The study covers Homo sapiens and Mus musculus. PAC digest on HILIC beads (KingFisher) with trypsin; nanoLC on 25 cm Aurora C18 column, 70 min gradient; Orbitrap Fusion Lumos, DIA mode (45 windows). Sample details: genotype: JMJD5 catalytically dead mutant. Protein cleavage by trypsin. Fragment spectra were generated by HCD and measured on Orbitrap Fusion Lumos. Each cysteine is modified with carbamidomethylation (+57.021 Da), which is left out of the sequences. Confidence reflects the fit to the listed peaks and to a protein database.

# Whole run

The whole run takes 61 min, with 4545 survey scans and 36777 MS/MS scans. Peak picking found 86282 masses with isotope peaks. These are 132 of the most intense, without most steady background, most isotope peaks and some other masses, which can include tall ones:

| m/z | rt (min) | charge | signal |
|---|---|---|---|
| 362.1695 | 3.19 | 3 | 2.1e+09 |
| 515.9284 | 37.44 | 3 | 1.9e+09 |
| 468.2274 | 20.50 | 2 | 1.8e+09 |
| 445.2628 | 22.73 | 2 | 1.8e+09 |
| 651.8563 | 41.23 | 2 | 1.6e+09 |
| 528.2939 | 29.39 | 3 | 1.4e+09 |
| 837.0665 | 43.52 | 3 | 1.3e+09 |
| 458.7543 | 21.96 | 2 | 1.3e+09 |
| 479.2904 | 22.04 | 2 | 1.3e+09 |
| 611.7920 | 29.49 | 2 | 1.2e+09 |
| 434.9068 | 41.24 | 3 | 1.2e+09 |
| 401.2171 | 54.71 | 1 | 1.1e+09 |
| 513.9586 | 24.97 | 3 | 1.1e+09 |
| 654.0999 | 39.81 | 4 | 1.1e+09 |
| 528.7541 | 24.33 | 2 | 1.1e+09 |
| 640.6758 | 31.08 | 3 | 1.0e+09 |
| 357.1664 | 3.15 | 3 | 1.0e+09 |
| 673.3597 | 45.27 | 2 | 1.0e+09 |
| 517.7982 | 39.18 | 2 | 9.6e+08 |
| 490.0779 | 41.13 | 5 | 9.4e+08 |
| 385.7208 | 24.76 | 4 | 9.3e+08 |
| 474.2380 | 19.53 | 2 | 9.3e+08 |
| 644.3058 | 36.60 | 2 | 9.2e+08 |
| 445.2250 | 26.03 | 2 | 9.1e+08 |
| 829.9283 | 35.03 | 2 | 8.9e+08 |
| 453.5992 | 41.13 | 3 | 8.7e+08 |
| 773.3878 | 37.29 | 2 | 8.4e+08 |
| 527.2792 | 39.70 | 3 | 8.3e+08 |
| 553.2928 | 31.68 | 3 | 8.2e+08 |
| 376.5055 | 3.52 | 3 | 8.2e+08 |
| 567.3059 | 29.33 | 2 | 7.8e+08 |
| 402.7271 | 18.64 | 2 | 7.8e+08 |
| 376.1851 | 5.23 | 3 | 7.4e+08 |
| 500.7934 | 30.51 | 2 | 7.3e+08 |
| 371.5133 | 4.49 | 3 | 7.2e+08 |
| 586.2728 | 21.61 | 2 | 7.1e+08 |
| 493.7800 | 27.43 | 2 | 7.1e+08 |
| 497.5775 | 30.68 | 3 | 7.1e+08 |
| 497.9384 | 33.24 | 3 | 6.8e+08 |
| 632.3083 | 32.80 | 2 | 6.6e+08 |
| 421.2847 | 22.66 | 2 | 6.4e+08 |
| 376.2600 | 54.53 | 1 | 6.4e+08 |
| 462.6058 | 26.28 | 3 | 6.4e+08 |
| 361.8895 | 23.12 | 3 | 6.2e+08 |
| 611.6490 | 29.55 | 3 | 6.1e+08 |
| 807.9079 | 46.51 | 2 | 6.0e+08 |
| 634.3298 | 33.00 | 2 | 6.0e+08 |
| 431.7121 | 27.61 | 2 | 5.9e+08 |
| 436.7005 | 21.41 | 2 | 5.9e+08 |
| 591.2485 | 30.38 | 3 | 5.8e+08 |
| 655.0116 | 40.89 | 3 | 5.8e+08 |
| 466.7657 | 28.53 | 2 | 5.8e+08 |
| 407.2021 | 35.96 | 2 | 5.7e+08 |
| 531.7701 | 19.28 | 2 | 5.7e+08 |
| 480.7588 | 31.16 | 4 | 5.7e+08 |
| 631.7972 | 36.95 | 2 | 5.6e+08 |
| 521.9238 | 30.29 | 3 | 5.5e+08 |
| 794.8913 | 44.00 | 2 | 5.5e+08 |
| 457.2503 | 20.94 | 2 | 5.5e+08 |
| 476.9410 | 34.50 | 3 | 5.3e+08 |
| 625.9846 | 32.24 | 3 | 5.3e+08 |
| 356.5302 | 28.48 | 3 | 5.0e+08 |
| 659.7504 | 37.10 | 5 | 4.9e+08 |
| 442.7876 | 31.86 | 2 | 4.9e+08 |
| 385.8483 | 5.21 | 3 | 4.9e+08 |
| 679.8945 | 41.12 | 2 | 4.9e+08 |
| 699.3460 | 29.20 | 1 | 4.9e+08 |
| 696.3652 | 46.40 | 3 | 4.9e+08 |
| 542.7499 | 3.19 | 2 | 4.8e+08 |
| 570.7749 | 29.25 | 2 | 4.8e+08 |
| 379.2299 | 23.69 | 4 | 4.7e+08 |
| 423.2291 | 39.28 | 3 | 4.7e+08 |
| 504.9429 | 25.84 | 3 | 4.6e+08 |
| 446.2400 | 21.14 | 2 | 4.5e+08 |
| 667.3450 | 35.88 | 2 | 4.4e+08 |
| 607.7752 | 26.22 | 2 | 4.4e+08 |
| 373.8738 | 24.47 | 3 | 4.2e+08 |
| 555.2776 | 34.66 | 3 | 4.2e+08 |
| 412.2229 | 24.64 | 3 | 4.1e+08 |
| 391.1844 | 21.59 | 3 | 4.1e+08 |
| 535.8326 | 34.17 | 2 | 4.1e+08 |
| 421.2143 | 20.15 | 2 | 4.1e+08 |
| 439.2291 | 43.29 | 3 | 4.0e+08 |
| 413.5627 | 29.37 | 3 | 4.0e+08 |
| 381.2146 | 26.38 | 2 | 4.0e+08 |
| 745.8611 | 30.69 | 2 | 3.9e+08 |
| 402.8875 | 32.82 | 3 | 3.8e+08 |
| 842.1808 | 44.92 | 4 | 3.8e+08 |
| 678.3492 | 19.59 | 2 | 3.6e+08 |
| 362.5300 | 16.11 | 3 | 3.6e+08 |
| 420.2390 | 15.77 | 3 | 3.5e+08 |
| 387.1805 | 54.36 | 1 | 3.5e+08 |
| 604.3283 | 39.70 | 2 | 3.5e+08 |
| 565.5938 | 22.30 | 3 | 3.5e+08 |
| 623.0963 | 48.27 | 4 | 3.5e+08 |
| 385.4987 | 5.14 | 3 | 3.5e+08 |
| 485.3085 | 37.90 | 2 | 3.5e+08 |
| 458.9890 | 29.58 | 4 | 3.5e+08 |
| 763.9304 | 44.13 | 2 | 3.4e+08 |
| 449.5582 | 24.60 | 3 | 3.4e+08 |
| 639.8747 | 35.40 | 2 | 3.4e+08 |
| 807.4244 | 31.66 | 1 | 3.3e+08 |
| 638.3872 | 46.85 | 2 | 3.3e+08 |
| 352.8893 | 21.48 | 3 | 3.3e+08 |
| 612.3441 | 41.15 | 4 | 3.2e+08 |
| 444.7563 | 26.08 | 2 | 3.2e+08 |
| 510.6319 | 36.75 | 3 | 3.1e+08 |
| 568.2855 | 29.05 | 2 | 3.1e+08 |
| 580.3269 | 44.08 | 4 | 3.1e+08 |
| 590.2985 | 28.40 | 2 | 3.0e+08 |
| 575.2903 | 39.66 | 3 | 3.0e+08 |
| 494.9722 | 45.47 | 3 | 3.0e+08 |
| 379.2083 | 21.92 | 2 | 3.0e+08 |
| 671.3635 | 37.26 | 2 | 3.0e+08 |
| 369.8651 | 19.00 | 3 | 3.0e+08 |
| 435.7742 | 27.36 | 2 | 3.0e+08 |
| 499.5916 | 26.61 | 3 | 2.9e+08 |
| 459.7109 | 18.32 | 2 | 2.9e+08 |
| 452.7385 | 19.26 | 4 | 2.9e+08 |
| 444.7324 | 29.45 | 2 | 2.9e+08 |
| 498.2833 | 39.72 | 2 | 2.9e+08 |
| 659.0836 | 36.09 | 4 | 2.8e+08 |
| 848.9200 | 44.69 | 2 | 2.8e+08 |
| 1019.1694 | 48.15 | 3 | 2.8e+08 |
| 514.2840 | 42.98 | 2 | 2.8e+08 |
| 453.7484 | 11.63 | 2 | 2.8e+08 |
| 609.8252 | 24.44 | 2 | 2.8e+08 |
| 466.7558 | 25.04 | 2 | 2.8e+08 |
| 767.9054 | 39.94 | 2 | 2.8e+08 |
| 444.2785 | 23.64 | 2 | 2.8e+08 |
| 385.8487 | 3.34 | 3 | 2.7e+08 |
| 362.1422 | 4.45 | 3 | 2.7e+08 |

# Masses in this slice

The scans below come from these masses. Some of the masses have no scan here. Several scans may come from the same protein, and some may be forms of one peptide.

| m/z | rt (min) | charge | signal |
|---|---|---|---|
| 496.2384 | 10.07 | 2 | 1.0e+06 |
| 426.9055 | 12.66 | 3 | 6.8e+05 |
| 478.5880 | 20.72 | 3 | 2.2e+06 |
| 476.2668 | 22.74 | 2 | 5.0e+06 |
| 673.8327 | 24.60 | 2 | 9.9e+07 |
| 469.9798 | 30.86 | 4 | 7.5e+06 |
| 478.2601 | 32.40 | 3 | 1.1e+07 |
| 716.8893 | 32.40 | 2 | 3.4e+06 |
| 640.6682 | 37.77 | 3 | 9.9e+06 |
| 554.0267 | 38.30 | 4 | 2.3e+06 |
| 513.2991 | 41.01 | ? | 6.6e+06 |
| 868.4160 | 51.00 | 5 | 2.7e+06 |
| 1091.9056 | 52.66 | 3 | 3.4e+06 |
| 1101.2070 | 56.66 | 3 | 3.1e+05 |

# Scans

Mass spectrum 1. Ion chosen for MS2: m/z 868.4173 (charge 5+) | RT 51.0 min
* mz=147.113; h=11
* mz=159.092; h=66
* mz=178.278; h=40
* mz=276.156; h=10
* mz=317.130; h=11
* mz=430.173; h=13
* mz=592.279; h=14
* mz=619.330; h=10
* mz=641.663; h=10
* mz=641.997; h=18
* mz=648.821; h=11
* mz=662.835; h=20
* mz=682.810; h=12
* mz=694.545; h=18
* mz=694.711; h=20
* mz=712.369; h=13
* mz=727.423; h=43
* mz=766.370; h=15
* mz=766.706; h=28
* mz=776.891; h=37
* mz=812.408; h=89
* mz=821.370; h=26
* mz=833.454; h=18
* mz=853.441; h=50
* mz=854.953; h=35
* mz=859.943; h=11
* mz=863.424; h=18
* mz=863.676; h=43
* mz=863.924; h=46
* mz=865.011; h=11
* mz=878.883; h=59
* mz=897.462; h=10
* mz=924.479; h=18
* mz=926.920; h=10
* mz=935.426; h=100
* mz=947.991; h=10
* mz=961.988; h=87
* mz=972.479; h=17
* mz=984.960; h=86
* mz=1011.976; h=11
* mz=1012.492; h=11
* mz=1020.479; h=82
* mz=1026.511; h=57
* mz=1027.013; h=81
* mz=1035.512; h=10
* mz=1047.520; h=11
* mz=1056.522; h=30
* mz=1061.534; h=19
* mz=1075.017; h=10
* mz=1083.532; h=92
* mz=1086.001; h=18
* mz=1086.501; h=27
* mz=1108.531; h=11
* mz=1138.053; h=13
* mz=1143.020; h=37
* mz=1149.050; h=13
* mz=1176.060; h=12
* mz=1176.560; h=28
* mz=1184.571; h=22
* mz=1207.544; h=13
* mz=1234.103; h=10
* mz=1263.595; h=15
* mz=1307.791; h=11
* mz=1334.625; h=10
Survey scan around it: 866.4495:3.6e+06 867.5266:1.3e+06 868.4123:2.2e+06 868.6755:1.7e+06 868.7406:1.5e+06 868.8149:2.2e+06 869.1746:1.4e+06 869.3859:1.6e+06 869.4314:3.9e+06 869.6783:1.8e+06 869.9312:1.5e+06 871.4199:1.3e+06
First choice: GEVRPELGSRQDVEALWENMAVIDCFASDHAPHTLEEK picked at isotope +2
Estimated probability: 99%
Source protein: Multifunctional protein CAD (CAD, P27708)
Assigned peaks:
y1	147.113
W immonium	159.092
y2	276.156
int NMA	317.130
int WEN	430.173
y5	619.330
b17(3+)	641.663
b17(3+)+i	641.997
b12(2+)	662.835
b13(2+)	712.369
b20(3+)	766.370
b20(3+)+i	766.706
b14(2+)	776.891
b15(2+)	812.408
y14(2+)	821.370
y7	853.441
b16-H2O(2+)	859.943
y15(2+)	878.883
y8	924.479
y16-NH3(2+)	926.920
y16(2+)	935.426
b17(2+)	961.988
y17(2+)	984.960
y18(2+)	1020.479
b18(2+)	1026.511
b18(2+)+i	1027.013
y9	1061.534
b19-NH3(2+)	1075.017
b19(2+)	1083.532
y19(2+)	1086.001
y19(2+)+i	1086.501
y20(2+)	1143.020
b20(2+)	1149.050
b21-NH3(2+)	1176.060
y10	1176.560
b21(2+)	1184.571
y21(2+)	1207.544
b22(2+)	1234.103
y11	1263.595
y12	1334.625

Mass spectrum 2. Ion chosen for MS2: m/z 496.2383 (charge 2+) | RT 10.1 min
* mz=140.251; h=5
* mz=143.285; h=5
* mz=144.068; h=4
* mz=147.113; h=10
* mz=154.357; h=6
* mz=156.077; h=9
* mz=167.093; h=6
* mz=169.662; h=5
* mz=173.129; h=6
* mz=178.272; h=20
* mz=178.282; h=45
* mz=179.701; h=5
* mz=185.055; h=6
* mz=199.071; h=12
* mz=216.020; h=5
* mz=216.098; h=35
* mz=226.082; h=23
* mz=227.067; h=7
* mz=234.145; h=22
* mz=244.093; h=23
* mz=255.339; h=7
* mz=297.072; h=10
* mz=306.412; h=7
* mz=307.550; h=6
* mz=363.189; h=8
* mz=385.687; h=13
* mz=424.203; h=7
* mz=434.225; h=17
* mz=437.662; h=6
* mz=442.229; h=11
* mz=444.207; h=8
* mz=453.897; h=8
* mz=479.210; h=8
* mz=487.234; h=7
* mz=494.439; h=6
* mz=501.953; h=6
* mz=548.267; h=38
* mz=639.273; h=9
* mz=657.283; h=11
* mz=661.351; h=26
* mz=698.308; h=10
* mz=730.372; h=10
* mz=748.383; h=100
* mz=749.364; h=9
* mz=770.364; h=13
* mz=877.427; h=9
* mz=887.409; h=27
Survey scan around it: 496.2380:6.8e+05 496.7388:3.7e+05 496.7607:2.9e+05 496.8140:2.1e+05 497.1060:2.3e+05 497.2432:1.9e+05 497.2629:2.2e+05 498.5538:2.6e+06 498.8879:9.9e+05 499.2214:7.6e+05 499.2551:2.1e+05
First choice: NESLNAESK
Estimated probability: 99%
Source protein: Putative E3 ubiquitin-protein ligase UBR7 (UBR7, Q8N806)
Assigned peaks:
y1	147.113
a2	216.098
b2-H2O	226.082
b2-NH3	227.067
y2	234.145
b2	244.093
y3	363.189
y4	434.225
b4	444.207
precursor-H2O(2+)	487.234
y5	548.267
y6	661.351
y7-H2O	730.372
y7	748.383
y8	877.427

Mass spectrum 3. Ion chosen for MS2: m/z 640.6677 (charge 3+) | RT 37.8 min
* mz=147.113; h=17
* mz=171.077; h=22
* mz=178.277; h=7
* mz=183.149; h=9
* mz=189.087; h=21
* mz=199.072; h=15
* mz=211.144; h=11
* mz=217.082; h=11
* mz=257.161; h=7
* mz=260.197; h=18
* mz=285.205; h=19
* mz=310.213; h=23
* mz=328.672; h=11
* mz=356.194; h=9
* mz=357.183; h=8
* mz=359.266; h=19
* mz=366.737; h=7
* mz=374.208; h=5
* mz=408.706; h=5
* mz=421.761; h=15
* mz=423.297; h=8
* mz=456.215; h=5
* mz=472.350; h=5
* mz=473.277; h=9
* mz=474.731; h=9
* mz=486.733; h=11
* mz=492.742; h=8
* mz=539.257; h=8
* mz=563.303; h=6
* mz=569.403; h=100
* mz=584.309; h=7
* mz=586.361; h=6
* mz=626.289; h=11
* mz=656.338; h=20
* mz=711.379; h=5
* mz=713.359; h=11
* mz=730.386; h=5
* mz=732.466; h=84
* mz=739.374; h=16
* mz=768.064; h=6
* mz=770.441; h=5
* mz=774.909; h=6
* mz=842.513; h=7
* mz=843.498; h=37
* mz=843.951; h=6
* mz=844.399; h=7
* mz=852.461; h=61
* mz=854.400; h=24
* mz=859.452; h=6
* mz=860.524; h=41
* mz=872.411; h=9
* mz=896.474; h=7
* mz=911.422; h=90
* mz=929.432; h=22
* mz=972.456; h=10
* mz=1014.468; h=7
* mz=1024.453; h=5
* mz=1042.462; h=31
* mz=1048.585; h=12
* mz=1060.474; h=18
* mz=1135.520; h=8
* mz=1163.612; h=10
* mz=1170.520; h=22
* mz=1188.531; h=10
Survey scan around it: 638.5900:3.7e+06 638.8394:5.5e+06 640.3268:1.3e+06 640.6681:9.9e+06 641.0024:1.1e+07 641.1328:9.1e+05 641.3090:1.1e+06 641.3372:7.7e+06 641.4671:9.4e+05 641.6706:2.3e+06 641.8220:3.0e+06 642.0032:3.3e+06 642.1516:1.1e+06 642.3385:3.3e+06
First choice: ESPSRSIDGMQYPIVIK
Estimated probability: 99%
Source protein: L-2-hydroxyglutarate dehydrogenase, mitochondrial (L2HGDH, Q9H9P8)
Assigned peaks:
y1	147.113
int PI-CO	183.149
a2	189.087
b2-H2O	199.072
int PI	211.144
b2	217.082
y2	260.197
y5(2+)	285.205
int PIV	310.213
y3	359.266
y6(2+)	366.737
int YPI	374.208
int PIVI	423.297
b9-H2O(2+)	456.215
y4	472.350
int YPIV	473.277
b5-H2O	539.257
y5	569.403
b6-H2O	626.289
int PSRSID	656.338
y6	732.466
b7-H2O	739.374
y7-NH3	843.498
y15-NH3(2+)	843.951
y15(2+)	852.461
b8-H2O	854.400
y7	860.524
b8	872.411
b9-H2O	911.422
b9	929.432
b10-H2O	1042.462
y9	1048.585
b10	1060.474
y10	1163.612
b11-H2O	1170.520
b11	1188.531

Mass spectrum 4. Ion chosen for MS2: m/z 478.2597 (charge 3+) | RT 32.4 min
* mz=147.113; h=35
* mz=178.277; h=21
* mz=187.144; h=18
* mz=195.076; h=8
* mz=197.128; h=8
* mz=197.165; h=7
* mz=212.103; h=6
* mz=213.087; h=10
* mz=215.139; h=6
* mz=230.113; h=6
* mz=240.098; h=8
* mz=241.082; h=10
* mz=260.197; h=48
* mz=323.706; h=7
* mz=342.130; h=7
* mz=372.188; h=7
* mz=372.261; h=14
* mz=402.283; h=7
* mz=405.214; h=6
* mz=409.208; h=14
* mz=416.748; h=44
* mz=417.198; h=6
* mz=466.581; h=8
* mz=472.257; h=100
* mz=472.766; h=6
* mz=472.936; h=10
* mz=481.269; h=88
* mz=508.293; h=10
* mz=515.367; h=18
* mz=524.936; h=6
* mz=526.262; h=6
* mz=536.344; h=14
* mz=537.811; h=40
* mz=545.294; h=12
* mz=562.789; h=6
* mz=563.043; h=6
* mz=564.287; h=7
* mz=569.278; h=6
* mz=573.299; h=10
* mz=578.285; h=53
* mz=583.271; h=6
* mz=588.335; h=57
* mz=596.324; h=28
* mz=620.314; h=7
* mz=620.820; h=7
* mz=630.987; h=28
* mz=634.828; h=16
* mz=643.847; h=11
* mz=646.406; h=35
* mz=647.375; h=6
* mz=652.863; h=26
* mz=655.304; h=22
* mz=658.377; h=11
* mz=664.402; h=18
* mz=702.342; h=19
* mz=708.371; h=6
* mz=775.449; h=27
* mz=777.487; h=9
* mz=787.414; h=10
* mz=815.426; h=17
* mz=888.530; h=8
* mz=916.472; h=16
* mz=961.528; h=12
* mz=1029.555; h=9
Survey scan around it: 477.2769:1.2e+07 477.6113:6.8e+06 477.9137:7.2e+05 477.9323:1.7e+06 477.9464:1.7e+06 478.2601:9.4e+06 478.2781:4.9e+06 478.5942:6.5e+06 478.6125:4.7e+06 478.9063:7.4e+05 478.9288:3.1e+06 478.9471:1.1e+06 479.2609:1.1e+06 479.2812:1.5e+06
First choice: QETIESRLSELK
Estimated probability: 99%
Source protein: Heat shock factor protein 2 (HSF2, Q03933)
Assigned peaks:
y1	147.113
int TI-CO	187.144
int TI-H2O	197.128
int TI	215.139
a2	230.113
b2-H2O	240.098
b2-NH3	241.082
y2	260.197
b3-NH3	342.130
y7(2+)	416.748
precursor-H2O(3+)	472.257
y8(2+)	481.269
y9(2+)	537.811
b10-H2O(2+)	578.285
b5-H2O	583.271
y10(2+)	588.335
b11-H2O(2+)	634.828
y11-H2O(2+)	643.847
y11(2+)	652.863
y8	961.528
Apparently also in the isolation window: KISSELEMLRVK (3+), giving y3 402.283, y4 515.367, b5 545.294, y5 646.406, b6 658.377, y6 775.449, y7 888.530

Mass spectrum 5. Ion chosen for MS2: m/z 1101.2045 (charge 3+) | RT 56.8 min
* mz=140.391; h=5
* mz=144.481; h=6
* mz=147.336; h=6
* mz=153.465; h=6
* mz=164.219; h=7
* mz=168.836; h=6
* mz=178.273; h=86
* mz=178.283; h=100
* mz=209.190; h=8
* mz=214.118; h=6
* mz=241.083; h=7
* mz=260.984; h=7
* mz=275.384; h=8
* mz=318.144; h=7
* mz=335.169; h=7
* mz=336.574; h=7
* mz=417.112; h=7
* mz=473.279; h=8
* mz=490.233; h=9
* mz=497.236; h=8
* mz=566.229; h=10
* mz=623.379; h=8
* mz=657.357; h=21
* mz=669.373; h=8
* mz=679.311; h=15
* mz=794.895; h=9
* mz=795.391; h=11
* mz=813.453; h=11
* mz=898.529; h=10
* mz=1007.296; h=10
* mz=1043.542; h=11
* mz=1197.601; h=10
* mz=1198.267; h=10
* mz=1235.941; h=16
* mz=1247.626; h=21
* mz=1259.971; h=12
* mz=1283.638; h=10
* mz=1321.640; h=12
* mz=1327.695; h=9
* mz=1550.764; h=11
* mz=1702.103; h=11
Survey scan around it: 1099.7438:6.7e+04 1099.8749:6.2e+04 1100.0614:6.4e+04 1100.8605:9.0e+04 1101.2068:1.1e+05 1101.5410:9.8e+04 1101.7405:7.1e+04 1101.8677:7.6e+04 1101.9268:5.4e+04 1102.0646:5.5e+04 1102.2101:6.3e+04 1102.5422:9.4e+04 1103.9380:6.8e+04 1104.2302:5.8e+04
First choice: none found

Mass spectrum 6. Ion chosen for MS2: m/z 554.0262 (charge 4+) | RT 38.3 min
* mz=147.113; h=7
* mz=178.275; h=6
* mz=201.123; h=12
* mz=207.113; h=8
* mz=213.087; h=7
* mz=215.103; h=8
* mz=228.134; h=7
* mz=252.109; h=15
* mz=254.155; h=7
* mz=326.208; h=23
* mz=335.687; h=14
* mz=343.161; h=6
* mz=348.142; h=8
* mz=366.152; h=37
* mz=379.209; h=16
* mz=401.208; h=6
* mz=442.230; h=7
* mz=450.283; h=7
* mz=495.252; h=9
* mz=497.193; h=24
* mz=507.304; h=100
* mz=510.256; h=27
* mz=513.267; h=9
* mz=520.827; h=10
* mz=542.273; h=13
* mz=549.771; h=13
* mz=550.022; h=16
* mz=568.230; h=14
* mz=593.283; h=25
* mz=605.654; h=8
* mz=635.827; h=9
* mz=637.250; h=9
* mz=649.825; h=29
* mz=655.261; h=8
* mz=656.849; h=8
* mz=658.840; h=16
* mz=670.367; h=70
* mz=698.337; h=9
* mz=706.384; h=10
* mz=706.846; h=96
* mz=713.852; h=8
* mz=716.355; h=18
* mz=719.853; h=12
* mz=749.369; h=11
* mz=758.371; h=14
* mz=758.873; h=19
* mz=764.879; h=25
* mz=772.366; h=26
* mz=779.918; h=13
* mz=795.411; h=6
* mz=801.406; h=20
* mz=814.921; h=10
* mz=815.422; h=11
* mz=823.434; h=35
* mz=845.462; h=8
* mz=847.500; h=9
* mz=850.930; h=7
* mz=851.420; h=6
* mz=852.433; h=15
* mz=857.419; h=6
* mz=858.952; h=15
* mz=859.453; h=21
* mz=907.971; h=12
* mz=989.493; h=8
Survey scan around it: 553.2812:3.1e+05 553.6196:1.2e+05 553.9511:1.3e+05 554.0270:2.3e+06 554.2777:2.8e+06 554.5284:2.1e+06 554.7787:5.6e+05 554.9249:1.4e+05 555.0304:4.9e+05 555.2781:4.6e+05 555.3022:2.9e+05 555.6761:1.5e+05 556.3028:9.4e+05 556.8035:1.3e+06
First choice: HNNMASFVRQLNMYGFRK
Estimated probability: 99%
Source protein: Heat shock factor protein 2 (HSF2, Q03933) (or a close relative)
Assigned peaks:
y1	147.113
int LN	228.134
b2	252.109
y4(2+)	254.155
y5(2+)	335.687
b3-H2O	348.142
b3	366.152
y6(2+)	401.208
y3	450.283
b4	497.193
y4	507.304
precursor-NH3(4+)	549.771
precursor-NH3(4+)+i	550.022
b5	568.230
b10(2+)	593.283
b6-H2O	637.250
b11(2+)	649.825
b6	655.261
y10(2+)	656.849
y5	670.367
b12-NH3(2+)	698.337
y11(2+)	706.384
b12(2+)	706.846
b13(2+)	772.366
y12(2+)	779.918
y6	801.406
y13-NH3(2+)	814.921
y13-NH3(2+)+i	815.422
y13(2+)	823.434
y14(2+)	858.952
y14(2+)+i	859.453

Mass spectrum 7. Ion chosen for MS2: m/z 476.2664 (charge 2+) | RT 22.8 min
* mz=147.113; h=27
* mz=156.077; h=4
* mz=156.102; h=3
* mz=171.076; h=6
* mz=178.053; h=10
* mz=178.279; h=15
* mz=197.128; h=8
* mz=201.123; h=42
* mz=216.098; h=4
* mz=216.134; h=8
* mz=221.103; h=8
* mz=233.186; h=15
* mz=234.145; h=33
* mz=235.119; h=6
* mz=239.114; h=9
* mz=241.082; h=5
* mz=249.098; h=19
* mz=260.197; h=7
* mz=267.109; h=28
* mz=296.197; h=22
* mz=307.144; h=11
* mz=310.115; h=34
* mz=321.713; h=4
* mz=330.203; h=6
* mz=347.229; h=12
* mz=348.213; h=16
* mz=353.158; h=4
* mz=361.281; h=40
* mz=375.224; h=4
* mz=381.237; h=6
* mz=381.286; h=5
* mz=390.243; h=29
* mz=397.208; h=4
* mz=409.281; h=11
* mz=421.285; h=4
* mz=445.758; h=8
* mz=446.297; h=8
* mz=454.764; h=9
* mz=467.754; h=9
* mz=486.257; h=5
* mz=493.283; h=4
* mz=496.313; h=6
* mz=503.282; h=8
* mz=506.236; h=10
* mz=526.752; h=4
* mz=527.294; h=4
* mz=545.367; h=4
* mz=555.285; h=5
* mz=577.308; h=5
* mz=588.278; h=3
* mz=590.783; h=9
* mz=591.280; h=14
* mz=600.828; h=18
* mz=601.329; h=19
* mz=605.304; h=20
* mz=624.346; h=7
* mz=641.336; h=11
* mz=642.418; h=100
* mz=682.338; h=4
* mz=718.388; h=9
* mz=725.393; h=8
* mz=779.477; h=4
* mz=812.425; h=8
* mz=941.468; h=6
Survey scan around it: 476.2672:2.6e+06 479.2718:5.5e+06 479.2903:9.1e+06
First choice: [Carbamyl]-EHPVVISK
Estimated probability: 85%
Alternative assignments: something unlisted - 15%
Source protein: Multifunctional protein CAD (CAD, P27708)
Assigned peaks:
y1	147.113
int PV	197.128
int IS	201.123
y2-H2O	216.134
y2	234.145
int HP	235.119
int PVV	296.197
b2	310.115
y6(2+)	321.713
y3-NH3	330.203
y3	347.229
y7-H2O(2+)	381.237
y7(2+)	390.243
int PVVI	409.281
y4	446.297
precursor-NH3(2+)	467.754
int PVVIS	496.313
b4	506.236
y5	545.367
a5	577.308
b5	605.304
y6	642.418
b6	718.388
y7	779.477

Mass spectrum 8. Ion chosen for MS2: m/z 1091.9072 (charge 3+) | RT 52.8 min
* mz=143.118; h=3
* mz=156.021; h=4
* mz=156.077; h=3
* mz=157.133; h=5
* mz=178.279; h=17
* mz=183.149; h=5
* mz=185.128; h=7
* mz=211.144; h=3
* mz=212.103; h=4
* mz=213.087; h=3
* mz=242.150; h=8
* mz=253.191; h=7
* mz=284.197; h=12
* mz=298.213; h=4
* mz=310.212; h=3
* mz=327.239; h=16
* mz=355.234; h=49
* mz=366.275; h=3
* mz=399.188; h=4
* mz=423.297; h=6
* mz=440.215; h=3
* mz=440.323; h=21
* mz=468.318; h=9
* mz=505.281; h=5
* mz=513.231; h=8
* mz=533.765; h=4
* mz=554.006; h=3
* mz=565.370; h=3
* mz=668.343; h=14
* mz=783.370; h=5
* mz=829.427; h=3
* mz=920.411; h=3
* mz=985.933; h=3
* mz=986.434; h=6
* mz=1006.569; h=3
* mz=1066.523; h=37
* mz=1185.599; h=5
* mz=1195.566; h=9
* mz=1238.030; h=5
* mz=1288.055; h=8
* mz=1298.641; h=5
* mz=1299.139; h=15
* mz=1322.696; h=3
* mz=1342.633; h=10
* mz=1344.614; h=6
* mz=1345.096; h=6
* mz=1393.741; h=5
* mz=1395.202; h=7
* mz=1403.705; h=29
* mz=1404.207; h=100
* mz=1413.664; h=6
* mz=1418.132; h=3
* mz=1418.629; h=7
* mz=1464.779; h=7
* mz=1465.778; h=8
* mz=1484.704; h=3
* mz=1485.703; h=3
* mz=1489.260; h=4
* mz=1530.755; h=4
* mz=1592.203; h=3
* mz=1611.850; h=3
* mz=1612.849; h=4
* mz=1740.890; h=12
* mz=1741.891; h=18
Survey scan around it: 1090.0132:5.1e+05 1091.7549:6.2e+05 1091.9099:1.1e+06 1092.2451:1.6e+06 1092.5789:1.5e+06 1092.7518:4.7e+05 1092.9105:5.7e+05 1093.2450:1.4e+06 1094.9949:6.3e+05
First choice: LALGIPLPELRNSVTGGTAAFEPSVDYCVVK
Estimated probability: 99%
Source protein: Multifunctional protein CAD (CAD, P27708)
Assigned peaks:
a2	157.133
b2	185.128
int ALG	242.150
int LGI	284.197
b3	298.213
y3-H2O	327.239
b4	355.234
int PSVD	399.188
a5	440.323
b5	468.318
y4	505.281
y9(2+)	533.765
b6	565.370
y5	668.343
y6	783.370
y9	1066.523
y22(2+)	1185.599
y10	1195.566
y24(2+)	1298.641
y24(2+)+i	1299.139
y11	1342.633
y26-NH3(2+)	1395.202
y26(2+)	1403.705
y12	1413.664
y13	1484.704
y13+i	1485.703

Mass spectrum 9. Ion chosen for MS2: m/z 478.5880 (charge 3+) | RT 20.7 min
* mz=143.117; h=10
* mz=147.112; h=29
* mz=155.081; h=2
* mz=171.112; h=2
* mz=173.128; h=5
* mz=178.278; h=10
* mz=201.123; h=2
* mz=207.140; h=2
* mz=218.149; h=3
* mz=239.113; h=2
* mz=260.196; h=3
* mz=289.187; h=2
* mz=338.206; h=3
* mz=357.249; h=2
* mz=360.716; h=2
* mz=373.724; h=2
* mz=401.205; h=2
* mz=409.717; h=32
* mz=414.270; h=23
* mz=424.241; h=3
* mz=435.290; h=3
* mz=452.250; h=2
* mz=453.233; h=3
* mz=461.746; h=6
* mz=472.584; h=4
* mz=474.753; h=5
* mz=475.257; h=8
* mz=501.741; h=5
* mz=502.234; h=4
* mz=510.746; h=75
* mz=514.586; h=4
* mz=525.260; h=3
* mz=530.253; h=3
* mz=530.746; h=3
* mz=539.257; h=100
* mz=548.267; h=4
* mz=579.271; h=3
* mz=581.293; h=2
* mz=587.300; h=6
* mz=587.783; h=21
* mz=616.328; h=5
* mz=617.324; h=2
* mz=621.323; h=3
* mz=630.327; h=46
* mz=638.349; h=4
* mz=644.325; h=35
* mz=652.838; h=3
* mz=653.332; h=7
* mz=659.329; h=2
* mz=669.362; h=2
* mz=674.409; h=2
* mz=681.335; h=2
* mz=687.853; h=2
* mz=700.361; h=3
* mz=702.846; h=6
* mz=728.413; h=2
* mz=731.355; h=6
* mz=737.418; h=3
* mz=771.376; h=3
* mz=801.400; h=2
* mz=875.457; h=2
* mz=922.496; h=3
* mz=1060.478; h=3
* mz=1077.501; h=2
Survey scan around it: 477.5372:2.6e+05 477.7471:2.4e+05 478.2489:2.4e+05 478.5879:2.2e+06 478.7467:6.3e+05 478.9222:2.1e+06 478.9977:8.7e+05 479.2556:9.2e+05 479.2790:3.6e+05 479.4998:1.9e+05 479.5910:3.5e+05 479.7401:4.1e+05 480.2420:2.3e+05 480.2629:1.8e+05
First choice: RRQYVDSDGPLK
Estimated probability: 99%
Source protein: TAF5-like RNA polymerase II p300/CBP-associated factor-associated factor 65 kDa subunit 5L (TAF5L, O75529)
Assigned peaks:
y1	147.112
int GP	155.081
y2	260.196
y3	357.249
b6-NH3(2+)	401.205
b6(2+)	409.717
y4	414.270
b3-NH3	424.241
b7(2+)	453.233
precursor-H2O(3+)	472.584
b8-H2O(2+)	501.741
b8-NH3(2+)	502.234
b8(2+)	510.746
b9-H2O(2+)	530.253
b9-NH3(2+)	530.746
b9(2+)	539.257
b10-NH3(2+)	579.271
b4-NH3	587.300
b10(2+)	587.783
y6	616.328
y11-H2O(2+)	630.327
b11(2+)	644.325
y7	731.355
b6-NH3	801.400
b9-NH3	1060.478
b9	1077.501

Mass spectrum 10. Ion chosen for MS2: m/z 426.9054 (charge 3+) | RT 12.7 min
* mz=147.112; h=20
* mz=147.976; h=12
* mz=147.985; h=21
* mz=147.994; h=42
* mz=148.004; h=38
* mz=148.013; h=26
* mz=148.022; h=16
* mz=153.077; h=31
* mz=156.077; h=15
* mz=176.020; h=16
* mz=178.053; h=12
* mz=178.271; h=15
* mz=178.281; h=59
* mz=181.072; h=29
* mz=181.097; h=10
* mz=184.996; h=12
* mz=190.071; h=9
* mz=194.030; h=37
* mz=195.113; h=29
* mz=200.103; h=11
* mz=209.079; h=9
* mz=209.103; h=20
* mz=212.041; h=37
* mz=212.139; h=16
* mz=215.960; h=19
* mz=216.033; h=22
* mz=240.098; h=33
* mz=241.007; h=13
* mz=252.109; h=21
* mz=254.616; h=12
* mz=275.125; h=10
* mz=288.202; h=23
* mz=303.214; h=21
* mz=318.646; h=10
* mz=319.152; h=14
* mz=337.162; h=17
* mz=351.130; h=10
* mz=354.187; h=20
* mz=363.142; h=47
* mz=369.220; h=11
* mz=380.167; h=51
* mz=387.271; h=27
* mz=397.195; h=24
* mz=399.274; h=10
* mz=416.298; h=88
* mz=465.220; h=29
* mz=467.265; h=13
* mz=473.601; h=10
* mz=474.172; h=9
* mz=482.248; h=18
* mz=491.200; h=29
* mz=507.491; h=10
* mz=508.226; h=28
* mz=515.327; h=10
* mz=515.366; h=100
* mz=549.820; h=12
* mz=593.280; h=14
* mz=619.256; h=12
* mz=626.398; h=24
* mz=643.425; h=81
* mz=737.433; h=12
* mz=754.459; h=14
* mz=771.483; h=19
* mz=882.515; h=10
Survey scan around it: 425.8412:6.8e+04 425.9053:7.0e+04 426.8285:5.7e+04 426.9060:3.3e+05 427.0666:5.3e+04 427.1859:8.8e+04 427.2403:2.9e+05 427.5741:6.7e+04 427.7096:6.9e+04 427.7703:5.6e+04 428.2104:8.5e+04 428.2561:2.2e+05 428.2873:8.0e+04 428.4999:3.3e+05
First choice: [Carbamyl]-HAQQQQVIRK
Estimated probability: 85%
Alternative assignments: something unlisted - 15%
Source protein: Heat shock factor protein 2 (HSF2, Q03933)
Assigned peaks:
y1	147.112
a1	153.077
b1	181.072
int AQ	200.103
b2	252.109
b4(2+)	254.616
y2	303.214
b5(2+)	318.646
b3-NH3	363.142
b3	380.167
y3-NH3	399.274
y3	416.298
b4-NH3	491.200
b4	508.226
y4	515.366
y9(2+)	549.820
b5-NH3	619.256
y5-NH3	626.398
y5	643.425
y6-NH3	754.459
y6	771.483
y7-NH3	882.515

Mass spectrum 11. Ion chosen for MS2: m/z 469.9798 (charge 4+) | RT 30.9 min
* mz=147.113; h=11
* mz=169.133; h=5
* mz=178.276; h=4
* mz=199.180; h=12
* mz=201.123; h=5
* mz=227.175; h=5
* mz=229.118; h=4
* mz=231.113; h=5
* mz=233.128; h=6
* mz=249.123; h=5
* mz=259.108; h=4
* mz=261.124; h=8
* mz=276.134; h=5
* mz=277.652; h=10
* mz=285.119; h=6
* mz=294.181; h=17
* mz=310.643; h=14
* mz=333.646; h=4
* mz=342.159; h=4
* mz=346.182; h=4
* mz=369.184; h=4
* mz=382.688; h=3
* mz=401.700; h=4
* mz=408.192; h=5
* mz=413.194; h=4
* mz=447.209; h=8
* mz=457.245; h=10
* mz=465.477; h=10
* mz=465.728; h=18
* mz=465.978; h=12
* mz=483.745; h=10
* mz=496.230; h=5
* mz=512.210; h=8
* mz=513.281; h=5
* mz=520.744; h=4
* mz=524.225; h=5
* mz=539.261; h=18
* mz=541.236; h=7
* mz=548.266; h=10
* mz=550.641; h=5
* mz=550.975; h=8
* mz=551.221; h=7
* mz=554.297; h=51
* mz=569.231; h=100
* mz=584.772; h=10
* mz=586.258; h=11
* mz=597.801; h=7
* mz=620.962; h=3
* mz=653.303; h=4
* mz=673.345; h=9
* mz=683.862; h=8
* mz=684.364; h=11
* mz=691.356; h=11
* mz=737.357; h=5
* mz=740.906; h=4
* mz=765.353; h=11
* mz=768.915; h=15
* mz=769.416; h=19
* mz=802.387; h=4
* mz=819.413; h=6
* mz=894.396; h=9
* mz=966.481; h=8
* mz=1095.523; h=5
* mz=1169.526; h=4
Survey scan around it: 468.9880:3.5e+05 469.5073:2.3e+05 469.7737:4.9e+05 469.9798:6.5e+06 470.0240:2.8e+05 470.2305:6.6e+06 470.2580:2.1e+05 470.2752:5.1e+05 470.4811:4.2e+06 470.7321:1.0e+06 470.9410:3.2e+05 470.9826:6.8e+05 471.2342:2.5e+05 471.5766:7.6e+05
First choice: QERDGPVEFQHPYFK
Estimated probability: 99%
Source protein: Heat shock factor protein 2 (HSF2, Q03933)
Assigned peaks:
y1	147.113
int VE-CO	201.123
int VE	229.118
int PY-CO	233.128
int PY	261.124
int FQ	276.134
y4(2+)	277.652
b5-NH3(2+)	285.119
y2	294.181
b6-NH3(2+)	333.646
b6(2+)	342.159
y5(2+)	346.182
b7-H2O(2+)	382.688
y6-NH3(2+)	401.700
int PYF	408.192
int FQH	413.194
b8-H2O(2+)	447.209
y3	457.245
precursor-H2O(4+)	465.477
precursor-NH3(4+)	465.728
precursor-NH3(4+)+i	465.978
y7(2+)	483.745
b4-NH3	512.210
b9-H2O(2+)	520.744
y8-H2O(2+)	539.261
y8(2+)	548.266
y4	554.297
b5-NH3	569.231
b10-H2O(2+)	584.772
b5	586.258
y9(2+)	597.801
b11-H2O(2+)	653.303
y5	691.356
b7-NH3	765.353
y6-NH3	802.387
y6	819.413
b8-NH3	894.396
y7	966.481
y8	1095.523
b10-NH3	1169.526

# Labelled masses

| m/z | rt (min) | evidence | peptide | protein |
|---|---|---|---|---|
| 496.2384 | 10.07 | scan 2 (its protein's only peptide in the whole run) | NESLNAESK | UBR7 (rests on one peptide) |
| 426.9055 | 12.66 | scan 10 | [Carbamyl]-HAQQQQVIRK | HSF2 |
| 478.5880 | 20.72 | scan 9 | RRQYVDSDGPLK | TAF5L |
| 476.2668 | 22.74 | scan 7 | [Carbamyl]-EHPVVISK | CAD |
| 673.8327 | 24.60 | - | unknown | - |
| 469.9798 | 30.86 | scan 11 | QERDGPVEFQHPYFK | HSF2 |
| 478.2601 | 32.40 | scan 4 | QETIESRLSELK | HSF2 |
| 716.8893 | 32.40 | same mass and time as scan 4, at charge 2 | QETIESRLSELK | HSF2 |
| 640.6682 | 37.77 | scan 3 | ESPSRSIDGMQYPIVIK | L2HGDH |
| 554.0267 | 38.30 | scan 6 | HNNMASFVRQLNMYGFRK | HSF2 (or a close relative) |
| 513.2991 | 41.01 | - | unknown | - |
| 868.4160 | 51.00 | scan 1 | GEVRPELGSRQDVEALWENMAVIDCFASDHAPHTLEEK picked at isotope +2 | CAD |
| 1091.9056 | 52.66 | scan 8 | LALGIPLPELRNSVTGGTAAFEPSVDYCVVK | CAD |
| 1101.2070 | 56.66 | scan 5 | unknown | - |

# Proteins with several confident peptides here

- Scans 1, 7 and 8: 3 peptides of Multifunctional protein CAD (CAD, P27708). These scans cover residues 709-739, 1120-1127 and 1658-1695 of its 2225 residues.
- Scans 4, 6, 10 and 11: 4 peptides of Heat shock factor protein 2 (HSF2, Q03933). These scans cover residues 55-72, 83-97, 140-151 and 168-177 of its 536 residues. 1 of the peptides could also come from a close relative.